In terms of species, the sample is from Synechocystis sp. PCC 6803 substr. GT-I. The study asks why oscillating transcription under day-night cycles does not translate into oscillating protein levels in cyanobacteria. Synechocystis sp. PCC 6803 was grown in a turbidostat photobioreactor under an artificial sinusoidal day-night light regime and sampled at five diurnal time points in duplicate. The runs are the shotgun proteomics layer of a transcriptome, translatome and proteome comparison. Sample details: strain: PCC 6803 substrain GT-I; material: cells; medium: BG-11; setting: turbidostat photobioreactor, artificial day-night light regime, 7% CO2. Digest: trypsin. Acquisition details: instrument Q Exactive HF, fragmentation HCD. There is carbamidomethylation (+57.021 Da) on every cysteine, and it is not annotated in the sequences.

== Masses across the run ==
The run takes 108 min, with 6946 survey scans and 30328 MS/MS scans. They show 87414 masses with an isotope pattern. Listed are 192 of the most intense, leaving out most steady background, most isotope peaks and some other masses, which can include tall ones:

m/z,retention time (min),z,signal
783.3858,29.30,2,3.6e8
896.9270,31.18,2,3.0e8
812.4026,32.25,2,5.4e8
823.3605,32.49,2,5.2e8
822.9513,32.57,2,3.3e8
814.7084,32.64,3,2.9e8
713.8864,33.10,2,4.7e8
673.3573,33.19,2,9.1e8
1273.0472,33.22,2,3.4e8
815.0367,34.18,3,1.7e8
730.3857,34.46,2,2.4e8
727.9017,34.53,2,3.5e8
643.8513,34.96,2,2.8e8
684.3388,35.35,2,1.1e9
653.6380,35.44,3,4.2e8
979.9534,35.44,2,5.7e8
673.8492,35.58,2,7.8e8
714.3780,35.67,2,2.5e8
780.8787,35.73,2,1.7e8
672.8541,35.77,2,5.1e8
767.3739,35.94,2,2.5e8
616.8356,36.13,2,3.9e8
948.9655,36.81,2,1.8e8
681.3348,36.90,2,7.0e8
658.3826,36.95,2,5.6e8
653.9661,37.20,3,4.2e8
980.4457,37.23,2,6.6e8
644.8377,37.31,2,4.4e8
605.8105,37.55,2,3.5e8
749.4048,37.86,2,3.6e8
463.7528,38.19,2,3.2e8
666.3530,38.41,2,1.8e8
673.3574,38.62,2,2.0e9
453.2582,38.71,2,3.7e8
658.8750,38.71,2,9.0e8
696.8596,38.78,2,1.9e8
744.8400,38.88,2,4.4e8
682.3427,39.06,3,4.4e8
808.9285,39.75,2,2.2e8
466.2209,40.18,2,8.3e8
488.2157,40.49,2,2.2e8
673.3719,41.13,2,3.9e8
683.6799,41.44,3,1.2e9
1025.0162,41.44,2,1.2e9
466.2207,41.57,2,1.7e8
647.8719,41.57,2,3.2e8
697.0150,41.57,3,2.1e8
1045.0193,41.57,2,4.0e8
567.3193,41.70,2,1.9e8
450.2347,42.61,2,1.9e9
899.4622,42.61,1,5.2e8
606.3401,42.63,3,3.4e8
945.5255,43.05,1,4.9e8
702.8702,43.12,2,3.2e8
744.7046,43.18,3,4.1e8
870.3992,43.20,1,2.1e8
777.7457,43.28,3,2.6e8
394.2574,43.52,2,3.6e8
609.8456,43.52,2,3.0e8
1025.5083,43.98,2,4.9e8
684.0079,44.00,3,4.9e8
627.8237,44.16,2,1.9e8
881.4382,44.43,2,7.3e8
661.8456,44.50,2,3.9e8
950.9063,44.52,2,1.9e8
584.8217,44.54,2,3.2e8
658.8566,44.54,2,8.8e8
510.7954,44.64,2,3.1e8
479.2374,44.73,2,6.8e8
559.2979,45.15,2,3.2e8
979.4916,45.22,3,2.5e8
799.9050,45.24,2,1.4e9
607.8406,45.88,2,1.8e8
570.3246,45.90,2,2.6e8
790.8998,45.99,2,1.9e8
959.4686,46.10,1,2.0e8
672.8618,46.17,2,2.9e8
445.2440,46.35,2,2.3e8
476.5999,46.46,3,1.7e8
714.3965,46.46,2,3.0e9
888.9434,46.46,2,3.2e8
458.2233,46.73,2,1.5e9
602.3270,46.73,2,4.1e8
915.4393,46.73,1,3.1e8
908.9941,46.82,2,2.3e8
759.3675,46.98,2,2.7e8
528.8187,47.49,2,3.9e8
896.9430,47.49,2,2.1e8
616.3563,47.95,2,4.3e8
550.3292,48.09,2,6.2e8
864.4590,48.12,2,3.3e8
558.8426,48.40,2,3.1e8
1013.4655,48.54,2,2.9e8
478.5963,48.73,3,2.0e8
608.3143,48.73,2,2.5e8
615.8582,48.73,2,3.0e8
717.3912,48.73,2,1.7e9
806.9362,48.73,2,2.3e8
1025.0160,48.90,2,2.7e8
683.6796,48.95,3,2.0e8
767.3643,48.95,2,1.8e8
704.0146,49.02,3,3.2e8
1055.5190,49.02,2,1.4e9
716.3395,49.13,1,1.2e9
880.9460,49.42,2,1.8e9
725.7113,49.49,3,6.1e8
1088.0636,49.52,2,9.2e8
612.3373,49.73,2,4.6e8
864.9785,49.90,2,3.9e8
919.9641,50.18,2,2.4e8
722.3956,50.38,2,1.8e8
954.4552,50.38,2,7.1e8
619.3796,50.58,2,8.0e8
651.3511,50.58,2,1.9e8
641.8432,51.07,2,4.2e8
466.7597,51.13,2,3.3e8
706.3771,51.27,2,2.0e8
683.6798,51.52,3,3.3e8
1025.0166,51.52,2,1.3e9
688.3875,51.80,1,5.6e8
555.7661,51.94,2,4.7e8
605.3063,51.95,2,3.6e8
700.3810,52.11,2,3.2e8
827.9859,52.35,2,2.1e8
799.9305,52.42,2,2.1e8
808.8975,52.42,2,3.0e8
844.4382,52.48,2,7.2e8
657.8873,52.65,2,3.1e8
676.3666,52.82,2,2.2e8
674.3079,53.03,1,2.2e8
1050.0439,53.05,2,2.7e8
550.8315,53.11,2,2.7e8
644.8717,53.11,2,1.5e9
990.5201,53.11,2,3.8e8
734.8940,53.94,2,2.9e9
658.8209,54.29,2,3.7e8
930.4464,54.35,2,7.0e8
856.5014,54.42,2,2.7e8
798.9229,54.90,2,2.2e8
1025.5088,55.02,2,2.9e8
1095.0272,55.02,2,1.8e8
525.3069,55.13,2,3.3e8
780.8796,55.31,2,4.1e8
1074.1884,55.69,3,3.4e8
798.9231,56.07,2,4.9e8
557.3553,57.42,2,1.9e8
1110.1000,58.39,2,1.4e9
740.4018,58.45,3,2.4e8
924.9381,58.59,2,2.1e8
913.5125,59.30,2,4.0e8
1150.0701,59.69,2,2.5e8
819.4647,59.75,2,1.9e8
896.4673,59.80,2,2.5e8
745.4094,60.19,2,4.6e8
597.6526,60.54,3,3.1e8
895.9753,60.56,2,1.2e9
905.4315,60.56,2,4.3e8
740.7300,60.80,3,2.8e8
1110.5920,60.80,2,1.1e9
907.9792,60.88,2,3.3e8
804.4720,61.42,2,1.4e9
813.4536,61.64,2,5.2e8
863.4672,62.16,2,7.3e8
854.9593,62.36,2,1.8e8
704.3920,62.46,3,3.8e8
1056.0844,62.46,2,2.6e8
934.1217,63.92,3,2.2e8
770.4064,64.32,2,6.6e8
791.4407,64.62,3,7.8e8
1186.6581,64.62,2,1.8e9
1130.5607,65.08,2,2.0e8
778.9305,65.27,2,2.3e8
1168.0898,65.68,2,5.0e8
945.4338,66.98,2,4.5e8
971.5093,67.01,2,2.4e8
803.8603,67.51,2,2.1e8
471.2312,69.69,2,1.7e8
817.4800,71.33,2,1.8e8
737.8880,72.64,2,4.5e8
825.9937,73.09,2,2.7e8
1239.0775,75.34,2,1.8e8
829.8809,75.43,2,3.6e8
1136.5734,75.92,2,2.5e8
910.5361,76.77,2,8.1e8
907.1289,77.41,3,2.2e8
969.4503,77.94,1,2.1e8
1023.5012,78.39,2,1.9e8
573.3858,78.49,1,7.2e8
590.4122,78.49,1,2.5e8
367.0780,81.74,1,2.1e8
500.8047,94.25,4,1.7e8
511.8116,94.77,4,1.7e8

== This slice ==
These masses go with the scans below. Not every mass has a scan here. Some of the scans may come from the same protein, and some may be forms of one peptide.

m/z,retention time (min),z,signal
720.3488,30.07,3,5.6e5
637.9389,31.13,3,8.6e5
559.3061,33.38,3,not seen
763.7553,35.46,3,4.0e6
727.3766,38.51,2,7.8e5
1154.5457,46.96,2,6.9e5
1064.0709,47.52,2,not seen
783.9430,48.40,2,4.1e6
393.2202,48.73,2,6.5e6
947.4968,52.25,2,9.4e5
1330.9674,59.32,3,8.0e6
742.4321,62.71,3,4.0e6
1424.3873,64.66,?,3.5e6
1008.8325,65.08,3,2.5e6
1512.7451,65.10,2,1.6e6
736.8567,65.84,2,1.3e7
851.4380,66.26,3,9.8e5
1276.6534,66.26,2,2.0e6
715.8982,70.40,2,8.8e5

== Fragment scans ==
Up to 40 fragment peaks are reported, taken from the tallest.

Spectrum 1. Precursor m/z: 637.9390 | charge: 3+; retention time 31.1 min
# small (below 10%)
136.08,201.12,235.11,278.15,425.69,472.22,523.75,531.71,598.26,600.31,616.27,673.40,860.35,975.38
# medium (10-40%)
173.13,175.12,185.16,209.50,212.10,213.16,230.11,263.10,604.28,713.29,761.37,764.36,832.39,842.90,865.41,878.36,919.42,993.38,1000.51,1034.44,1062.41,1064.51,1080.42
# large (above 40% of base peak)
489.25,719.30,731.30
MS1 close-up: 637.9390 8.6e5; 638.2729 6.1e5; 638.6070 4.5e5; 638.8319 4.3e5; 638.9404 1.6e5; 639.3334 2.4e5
Peptide candidates:
1) ENRSEDFDSIDDPNMK [0.99]
Peak labels: y4 (489.25); y6 (719.30); b6 (731.30); b9 (1080.42); b9-H2O (1062.41); b8 (993.38); y8 (919.42); y5 (604.28); y7 (832.39); internal SI-CO (173.13); b7 (878.36); internal PN (212.10); internal DF (263.10); y9 (1034.44); internal DF-CO (235.11); y4-NH3 (472.22); b5-H2O (598.26); internal SI (201.12); b8-H2O (975.38); b9-H2O(2+) (531.71); y2 (278.15); b5 (616.27); b7-H2O (860.35)

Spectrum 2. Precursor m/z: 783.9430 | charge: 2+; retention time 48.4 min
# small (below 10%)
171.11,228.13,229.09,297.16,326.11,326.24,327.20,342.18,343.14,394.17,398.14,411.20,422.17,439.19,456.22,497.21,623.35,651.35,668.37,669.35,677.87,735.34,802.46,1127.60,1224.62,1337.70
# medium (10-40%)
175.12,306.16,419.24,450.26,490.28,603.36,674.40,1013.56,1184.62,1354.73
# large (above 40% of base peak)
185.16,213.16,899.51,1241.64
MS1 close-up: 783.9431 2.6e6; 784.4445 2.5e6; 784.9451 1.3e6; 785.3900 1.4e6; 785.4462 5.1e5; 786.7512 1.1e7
Peptide candidates:
1) IVLGGNNPQALALMR [0.99]
Peak labels: y8 (899.51); b2 (213.16); a2 (185.16); y12 (1241.64); y13 (1354.73); y4 (490.28); y9 (1013.56); y6 (674.40); y11 (1184.62); y5 (603.36); y3 (419.24); y1 (175.12); y8(2+) (450.26); y2 (306.16); y10 (1127.60); y13(2+) (677.87); y7 (802.46); internal LGGN (342.18); y13-NH3(2+) (669.35); b7 (668.37); y12-NH3 (1224.62); internal NPQA (411.20); b7-NH3 (651.35); internal GGNN (343.14); b3 (326.24); y13-NH3 (1337.70); internal PQA (297.16); internal NN (229.09); internal LGG (228.13); internal VLGG (327.20); internal LG (171.11)

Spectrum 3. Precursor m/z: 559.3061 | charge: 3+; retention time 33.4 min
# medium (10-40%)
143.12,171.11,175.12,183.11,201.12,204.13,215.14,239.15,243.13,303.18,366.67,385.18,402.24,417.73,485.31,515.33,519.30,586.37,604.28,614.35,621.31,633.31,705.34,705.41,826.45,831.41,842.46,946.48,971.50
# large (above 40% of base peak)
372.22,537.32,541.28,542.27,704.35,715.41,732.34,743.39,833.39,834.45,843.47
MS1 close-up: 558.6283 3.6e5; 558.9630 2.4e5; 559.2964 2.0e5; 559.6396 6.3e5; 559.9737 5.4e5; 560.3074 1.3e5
Peptide candidates:
1) VRPPSPAEVEELPAGK [0.99]
Peak labels: y4 (372.22); b8 (834.45); y7 (743.39); b5 (537.32); y6 (614.35); b7 (705.41); b8(2+) (417.73); y8 (842.46); b5-H2O (519.30); y2 (204.13); y5 (485.31); b2-NH3 (239.15); y9 (971.50)

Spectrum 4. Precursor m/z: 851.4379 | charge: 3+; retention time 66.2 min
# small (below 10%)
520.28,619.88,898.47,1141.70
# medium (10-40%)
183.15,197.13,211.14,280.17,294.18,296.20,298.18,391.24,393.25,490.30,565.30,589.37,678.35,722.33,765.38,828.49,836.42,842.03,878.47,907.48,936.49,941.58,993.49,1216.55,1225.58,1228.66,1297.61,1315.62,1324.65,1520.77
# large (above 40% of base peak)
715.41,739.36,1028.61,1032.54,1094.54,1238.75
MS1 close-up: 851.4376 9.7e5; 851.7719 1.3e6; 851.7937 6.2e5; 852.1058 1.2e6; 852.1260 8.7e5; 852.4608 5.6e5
Peptide candidates:
1) VGENPELPPVPVVMTDLSSAEMIK [0.99]
Peak labels: b10 (1032.54); b7 (739.36); y10 (1094.54); y11 (1225.58); y7 (765.38); internal PV (197.13); y9 (993.49); b7-NH3 (722.33); y12 (1324.65); internal VPV (296.20); y17(2+) (907.48); internal LP-CO (183.15); y8 (878.47); y6 (678.35); internal PPVPV (490.30); internal PPVPVV (589.37); y14 (1520.77); internal PVPV (393.25); b12 (1228.66); internal PPV (294.18); internal LP (211.14); b8 (836.42); y3 (391.24); y4 (520.28); y17-H2O(2+) (898.47)

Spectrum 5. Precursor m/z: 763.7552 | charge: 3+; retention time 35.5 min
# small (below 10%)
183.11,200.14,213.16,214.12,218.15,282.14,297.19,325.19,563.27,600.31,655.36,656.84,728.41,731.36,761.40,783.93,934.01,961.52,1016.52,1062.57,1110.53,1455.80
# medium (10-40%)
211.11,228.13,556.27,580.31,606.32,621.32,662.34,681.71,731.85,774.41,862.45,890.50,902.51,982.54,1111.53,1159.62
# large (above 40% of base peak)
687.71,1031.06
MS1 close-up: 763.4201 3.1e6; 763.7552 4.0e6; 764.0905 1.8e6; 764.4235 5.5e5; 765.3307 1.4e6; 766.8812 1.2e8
Peptide candidates:
1) LNPPSPVQPAKPTVTVVESEAK at M+1 [0.99]
Peak labels: y20(3+) (687.71); y20(2+) (1031.06); y11 (1159.62); y19(2+) (982.54); b6 (606.32); b2 (228.13); y11(2+) (580.31); y8 (862.45); y17(2+) (890.50); y6 (662.34); b2-NH3 (211.11); y14 (1455.80); y2 (218.15); a3 (297.19); y9 (961.52); internal PPS (282.14); y18(2+) (934.01); y7 (761.40); b3 (325.19); y10 (1062.57); b13-H2O(2+) (655.36); y14(2+) (728.41); a2 (200.14); y5 (563.27); y15-NH3(2+) (783.93)

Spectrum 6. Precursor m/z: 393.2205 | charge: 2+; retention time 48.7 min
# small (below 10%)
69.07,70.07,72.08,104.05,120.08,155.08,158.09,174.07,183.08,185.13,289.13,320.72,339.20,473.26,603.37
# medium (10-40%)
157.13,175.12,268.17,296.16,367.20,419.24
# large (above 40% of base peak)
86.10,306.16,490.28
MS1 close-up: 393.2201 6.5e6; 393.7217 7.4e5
Against scan 2, the neutral mass is about 781.44 Da lighter. Recurring here: scan 2's y1, y2, y3, y4 and y5.
Peptide candidates:
1) [Gln->pyro-Glu]-QALALMR [0.55]
2) [Gln->pyro-Glu]-QAIAIMR [0.45]
I/L variants: identical fragment masses.
Peak labels for the first candidate: Imm-L/I (86.10); y2 (306.16); y4 (490.28); y3 (419.24); b3 (296.16); y1 (175.12); a3 (268.17); b4 (367.20); internal AL-CO (157.13); y2-NH3 (289.13); b2 (183.08); internal AL (185.13); a2 (155.08); a4 (339.20); y5 (603.37); Imm-M (104.05); y1-NH3 (158.09); y4-NH3 (473.26)

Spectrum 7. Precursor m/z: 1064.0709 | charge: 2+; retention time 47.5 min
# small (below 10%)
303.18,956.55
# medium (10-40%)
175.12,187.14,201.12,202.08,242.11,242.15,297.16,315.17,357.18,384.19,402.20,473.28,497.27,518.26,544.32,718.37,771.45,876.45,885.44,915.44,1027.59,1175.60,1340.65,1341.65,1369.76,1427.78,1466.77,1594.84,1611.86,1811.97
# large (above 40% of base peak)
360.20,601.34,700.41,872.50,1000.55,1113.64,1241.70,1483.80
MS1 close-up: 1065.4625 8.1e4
Peptide candidates:
1) NSLSLQNQQLQTAVGALGQR at M+1 [0.99]
Peak labels: y6 (601.34); y10 (1000.55); y9 (872.50); y14 (1483.80); y11 (1113.64); y12 (1241.70); y3 (360.20); y7 (700.41); y15 (1611.86); y8 (771.45); y13 (1369.76); b4-H2O (384.19); y4 (473.28); y1 (175.12); b3 (315.17); b4 (402.20); y17 (1811.97); y15-NH3 (1594.84); y5 (544.32); b5-H2O (497.27); internal SL (201.12); y14-NH3 (1466.77); b8 (885.44); b2 (202.08); internal LQ (242.15); b3-H2O (297.16); y2 (303.18)

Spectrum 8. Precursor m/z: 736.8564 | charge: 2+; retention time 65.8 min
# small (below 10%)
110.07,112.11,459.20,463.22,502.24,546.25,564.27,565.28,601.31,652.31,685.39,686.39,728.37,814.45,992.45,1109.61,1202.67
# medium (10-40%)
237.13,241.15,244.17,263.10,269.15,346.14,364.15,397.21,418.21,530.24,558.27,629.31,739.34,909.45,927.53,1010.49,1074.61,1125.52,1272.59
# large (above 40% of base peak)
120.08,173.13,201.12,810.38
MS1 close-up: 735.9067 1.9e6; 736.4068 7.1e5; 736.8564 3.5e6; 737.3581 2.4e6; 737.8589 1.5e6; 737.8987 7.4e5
Peptide candidates:
1) SLFDTVASSFHVY [0.99]
Peak labels: a2 (173.13); Imm-F (120.08); b2 (201.12); y7 (810.38); y3 (418.21); y6 (739.34); y10 (1125.52); y11 (1272.59); y8 (909.45); internal FDT (364.15); internal FDT-H2O (346.14); internal FD (263.10); y9 (1010.49); internal HV (237.13); y5 (652.31); internal SSFH (459.20); y4 (565.28); Imm-H (110.07); b5-H2O (546.25); b4 (463.22); b5 (564.27)

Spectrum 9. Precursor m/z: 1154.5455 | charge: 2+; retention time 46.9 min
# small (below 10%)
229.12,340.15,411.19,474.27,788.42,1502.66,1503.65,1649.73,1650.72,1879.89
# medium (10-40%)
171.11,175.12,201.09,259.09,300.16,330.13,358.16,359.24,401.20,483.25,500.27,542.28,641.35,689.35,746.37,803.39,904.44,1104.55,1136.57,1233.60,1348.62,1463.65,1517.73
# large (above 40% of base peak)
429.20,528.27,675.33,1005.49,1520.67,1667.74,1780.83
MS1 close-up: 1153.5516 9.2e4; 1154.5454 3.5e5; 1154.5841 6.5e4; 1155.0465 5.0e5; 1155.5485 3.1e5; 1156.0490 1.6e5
Peptide candidates:
1) VAEEVIFGDDEVTTGAGNDIEK [0.99]
Peak labels: y15 (1520.67); y16 (1667.74); b4 (429.20); y10 (1005.49); b5 (528.27); y17 (1780.83); y6 (675.33); y8 (803.39); y9 (904.44); internal AEE (330.13); a5 (500.27); b6 (641.35); y13 (1348.62); y11 (1104.55); y14 (1463.65); b3 (300.16); b2 (171.11); internal EEV (358.16); internal EE (259.09); y12 (1233.60); y7 (746.37); internal AE (201.09); a4 (401.20); internal EV (229.12); y18 (1879.89); b7 (788.42); internal EEV-H2O (340.15); y16-NH3 (1650.72); b4-H2O (411.19); y15-NH3 (1503.65); y16-H2O (1649.73); y15-H2O (1502.66)

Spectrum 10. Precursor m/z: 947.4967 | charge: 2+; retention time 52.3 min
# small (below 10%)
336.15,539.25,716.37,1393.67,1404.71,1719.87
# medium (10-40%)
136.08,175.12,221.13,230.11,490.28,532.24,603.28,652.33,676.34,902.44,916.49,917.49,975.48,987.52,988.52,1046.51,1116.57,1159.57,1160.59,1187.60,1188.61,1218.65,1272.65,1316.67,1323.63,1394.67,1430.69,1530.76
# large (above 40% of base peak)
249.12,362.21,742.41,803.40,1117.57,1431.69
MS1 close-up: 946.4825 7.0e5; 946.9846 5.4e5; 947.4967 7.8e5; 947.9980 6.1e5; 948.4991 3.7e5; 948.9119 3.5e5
Peptide candidates:
1) [Gln->pyro-Glu]-QLADQLAIRPEGEAMLR [0.90]
Peak labels: y13(2+) (742.41); y1 (175.12); y8 (902.44); y6 (676.34); b6 (652.33); y4 (490.28); b11 (1218.65); b13 (1404.71); b16 (1719.87); b5 (539.25)

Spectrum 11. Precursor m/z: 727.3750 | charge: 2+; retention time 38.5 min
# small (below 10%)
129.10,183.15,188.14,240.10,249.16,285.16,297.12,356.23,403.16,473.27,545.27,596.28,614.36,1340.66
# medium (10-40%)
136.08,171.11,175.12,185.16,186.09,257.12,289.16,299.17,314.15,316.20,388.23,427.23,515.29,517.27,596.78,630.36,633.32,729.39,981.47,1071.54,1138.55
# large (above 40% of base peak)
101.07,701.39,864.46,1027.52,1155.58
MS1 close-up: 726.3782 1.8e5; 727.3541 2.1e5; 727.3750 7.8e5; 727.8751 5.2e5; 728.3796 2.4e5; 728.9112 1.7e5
Peptide candidates:
1) LGQQYYALEVNR [0.99]
Peak labels: y7 (864.46); y8 (1027.52); y6 (701.39); y9 (1155.58); Imm-Q (101.07); y5 (630.36); y4 (517.27); b3 (299.17); Imm-Y (136.08); y10-H2O(2+) (633.32); y3 (388.23); y1 (175.12); internal GQ (186.09); b4 (427.23); b2 (171.11); y9-NH3 (1138.55); y2 (289.16); internal QQ (257.12); internal GQQ (314.15); y11 (1340.66)
Probably mixed in: AGVGVDNIDVPAATR/2 at m/z 727.88, with b4 (285.16); y5 (515.29); y6 (614.36); y7 (729.39); y10 (1071.54)

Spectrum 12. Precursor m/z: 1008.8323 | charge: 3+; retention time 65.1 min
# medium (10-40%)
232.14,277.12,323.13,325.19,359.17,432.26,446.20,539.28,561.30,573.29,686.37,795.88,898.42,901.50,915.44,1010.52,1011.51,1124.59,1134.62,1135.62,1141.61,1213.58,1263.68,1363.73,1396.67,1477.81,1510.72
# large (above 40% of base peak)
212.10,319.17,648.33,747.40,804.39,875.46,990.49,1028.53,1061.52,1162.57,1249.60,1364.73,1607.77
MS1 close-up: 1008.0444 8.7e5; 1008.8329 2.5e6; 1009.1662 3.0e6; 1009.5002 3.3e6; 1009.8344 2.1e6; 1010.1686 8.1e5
Peptide candidates:
1) LTTEQIDNLIFEPNFSTADQVSELSGR [0.99]
Peak labels: y12 (1249.60); y6 (648.33); y15(2+) (804.39); y9 (990.49); y15 (1607.77); b9 (1028.53); internal PN (212.10); y11 (1162.57); y10 (1061.52); y8 (875.46); y3 (319.17); y7 (747.40); y13 (1396.67); b10 (1141.61); b9-NH3 (1011.51); y4 (432.26); internal PNF (359.17); b8 (915.44); y2 (232.14); y5 (561.30); b5 (573.29); b10-NH3 (1124.59); y15-NH3(2+) (795.88); b9-H2O (1010.52); b8-NH3 (898.42); internal FE (277.12); internal PNFS (446.20); b6 (686.37); y14 (1510.72)

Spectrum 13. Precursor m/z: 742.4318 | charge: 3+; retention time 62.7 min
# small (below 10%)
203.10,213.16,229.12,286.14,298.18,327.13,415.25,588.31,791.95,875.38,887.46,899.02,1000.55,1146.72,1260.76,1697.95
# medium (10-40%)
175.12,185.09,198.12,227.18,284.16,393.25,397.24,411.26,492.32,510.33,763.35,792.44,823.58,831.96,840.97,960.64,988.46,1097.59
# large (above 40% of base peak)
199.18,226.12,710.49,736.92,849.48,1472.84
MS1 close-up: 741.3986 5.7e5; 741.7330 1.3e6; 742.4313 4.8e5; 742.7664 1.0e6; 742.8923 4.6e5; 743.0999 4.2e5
Peptide candidates:
1) LLTTVPQPDNWHLPLVLLR [0.99]
Peak labels: y14(2+) (849.48); y12(2+) (736.92); y6 (710.49); y12 (1472.84); a2 (199.18); internal PQ (226.12); b2 (227.18); y8 (960.64); y7 (823.58); b4-H2O (411.26); y13-NH3(2+) (792.44); internal TT-H2O (185.09); b5-H2O (510.33); y1 (175.12); internal PDNWHL (763.35); y14-NH3(2+) (840.97); internal PQ-CO (198.12); internal LTTV (415.25); y15(2+) (899.02); y9 (1146.72); y10 (1260.76); y13-H2O(2+) (791.95); internal LV (213.16); y14 (1697.95); internal PDN (327.13); internal TVP (298.18); internal TT (203.10)

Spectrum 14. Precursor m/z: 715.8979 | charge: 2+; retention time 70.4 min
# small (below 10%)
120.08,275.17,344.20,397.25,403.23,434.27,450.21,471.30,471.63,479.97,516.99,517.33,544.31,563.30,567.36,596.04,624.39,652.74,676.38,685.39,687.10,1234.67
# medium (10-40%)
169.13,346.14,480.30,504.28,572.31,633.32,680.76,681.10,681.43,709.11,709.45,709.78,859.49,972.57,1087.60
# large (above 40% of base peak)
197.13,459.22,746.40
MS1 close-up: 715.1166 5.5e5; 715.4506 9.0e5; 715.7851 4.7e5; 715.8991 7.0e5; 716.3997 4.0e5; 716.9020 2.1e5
Peptide candidates:
1) [Delta:H(2)C(2)]-LGFDLLLETGAGAK [0.85]
2) other [0.15]
Peak labels: b4 (459.22); y8 (746.40); b2 (197.13); y9 (859.49); b5 (572.31); y7 (633.32); y6 (504.28); y11 (1087.60); y10 (972.57); a2 (169.13); y5 (403.23); Imm-F (120.08); b6 (685.39); a5 (544.31); y3 (275.17); y12 (1234.67); b3 (344.20)

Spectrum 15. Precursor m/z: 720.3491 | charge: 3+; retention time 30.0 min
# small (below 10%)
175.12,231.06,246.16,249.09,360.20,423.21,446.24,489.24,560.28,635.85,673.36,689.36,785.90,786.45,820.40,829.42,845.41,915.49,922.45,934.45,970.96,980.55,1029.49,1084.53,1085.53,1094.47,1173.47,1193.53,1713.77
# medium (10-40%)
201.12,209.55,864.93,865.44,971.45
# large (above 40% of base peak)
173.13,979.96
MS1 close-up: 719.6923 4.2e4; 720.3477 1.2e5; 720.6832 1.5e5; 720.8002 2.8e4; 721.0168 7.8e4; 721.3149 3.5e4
Peptide candidates:
1) TVN[Deamidated]DASQGDRQAELINAEAR [0.90]
Peak labels: y18(2+) (979.96); a2 (173.13); y16(2+)+i (865.44); y16(2+) (864.93); b2 (201.12); y18-NH3(2+) (971.45); y17(2+) (922.45); y15(2+) (829.42); y11(2+) (635.85); y14(2+) (785.90); y2 (246.16); y1 (175.12); y5 (560.28); y18-H2O(2+) (970.96); y6 (673.36); y19(2+) (1029.49); y15-H2O(2+) (820.40); y7 (786.45); y8 (915.49); internal N[Deamidated]D (231.06); y4 (446.24)

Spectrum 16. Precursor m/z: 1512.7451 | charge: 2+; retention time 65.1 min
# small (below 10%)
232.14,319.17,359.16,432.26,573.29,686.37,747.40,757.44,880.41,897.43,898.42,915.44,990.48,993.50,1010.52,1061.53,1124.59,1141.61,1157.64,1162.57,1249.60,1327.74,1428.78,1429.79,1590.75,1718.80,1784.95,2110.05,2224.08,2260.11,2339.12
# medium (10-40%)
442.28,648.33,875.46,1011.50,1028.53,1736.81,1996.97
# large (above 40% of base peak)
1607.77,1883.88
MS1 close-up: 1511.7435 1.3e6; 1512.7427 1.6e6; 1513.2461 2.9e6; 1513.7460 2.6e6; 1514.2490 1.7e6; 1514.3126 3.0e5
The same neutral mass as scan 12, at another charge and at about the same time. Shared peaks include scan 12's y6, y7, y8, y9, y10, y11, y12 and y15.
Peptide candidates:
1) LTTEQIDNLIFEPNFSTADQVSELSGR [0.99]
Peak labels: y15 (1607.77); y17 (1883.88); y16 (1736.81); y18 (1996.97); b9 (1028.53); y6 (648.33); y8 (875.46); b9-NH3 (1011.50); y12 (1249.60); y3 (319.17); b8 (915.44); b5 (573.29); b8-NH3 (898.42); y21 (2339.12); b9-H2O (1010.52); y4 (432.26); y2 (232.14); y11 (1162.57); b10 (1141.61); y20 (2224.08); y9 (990.48); y19 (2110.05); y15-NH3 (1590.75); y16-H2O (1718.80); b6 (686.37); b10-NH3 (1124.59); y7 (747.40); internal TEQ (359.16); y10 (1061.53); b8-H2O (897.43)

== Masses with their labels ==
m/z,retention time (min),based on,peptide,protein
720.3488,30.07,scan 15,TVN[Deamidated]DASQGDRQAELINAEAR,psbP
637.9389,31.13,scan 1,ENRSEDFDSIDDPNMK,rpoZ
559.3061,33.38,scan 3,VRPPSPAEVEELPAGK,pntA
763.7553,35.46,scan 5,LNPPSPVQPAKPTVTVVESEAK at M+1,pntA
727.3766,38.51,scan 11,LGQQYYALEVNR,histidine kinase (Q55443)
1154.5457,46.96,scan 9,VAEEVIFGDDEVTTGAGNDIEK,ftsH1
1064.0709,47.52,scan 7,NSLSLQNQQLQTAVGALGQR at M+1,histidine kinase (Q55443)
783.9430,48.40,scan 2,IVLGGNNPQALALMR,UDP-glucose 6-dehydrogenase (P72834)
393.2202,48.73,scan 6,[Gln->pyro-Glu]-QALALMR (I or L uncertain),UDP-glucose 6-dehydrogenase (P72834)
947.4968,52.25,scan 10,[Gln->pyro-Glu]-QLADQLAIRPEGEAMLR,histidine kinase (Q55443)
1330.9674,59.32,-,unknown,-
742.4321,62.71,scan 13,LLTTVPQPDNWHLPLVLLR,histidine kinase (Q55443)
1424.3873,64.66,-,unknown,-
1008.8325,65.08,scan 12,LTTEQIDNLIFEPNFSTADQVSELSGR,histidine kinase (Q55443)
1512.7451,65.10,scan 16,LTTEQIDNLIFEPNFSTADQVSELSGR,histidine kinase (Q55443)
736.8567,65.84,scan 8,SLFDTVASSFHVY,psbP
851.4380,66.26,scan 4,VGENPELPPVPVVMTDLSSAEMIK,UDP-glucose 6-dehydrogenase (P72834)
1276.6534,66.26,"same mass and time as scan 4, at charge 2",VGENPELPPVPVVMTDLSSAEMIK,UDP-glucose 6-dehydrogenase (P72834)
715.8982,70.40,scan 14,[Delta:H(2)C(2)]-LGFDLLLETGAGAK,pntA

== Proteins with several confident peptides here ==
- Scans 2, 4 and 6: 3 peptides of UDP-glucose 6-dehydrogenase (slr1299, P72834). These scans cover residues 178-192 and 203-226 of its 453 residues.
- Scans 3, 5 and 14: 3 peptides of NAD(P) transhydrogenase subunit alpha (pntA, P73496). These scans cover residues 48-61, 93-108 and 391-412 of its 530 residues.
- Scans 7, 10, 11, 12, 13 and 16: 5 peptides of histidine kinase (sll0043, Q55443). These scans cover residues 787-806, 819-835, 1032-1058 and 1173-1203 of its 1402 residues.
- Scans 8 and 15: 2 peptides of CyanoP (psbP, P73952). These scans cover residues 105-124 and 176-188 of its 188 residues.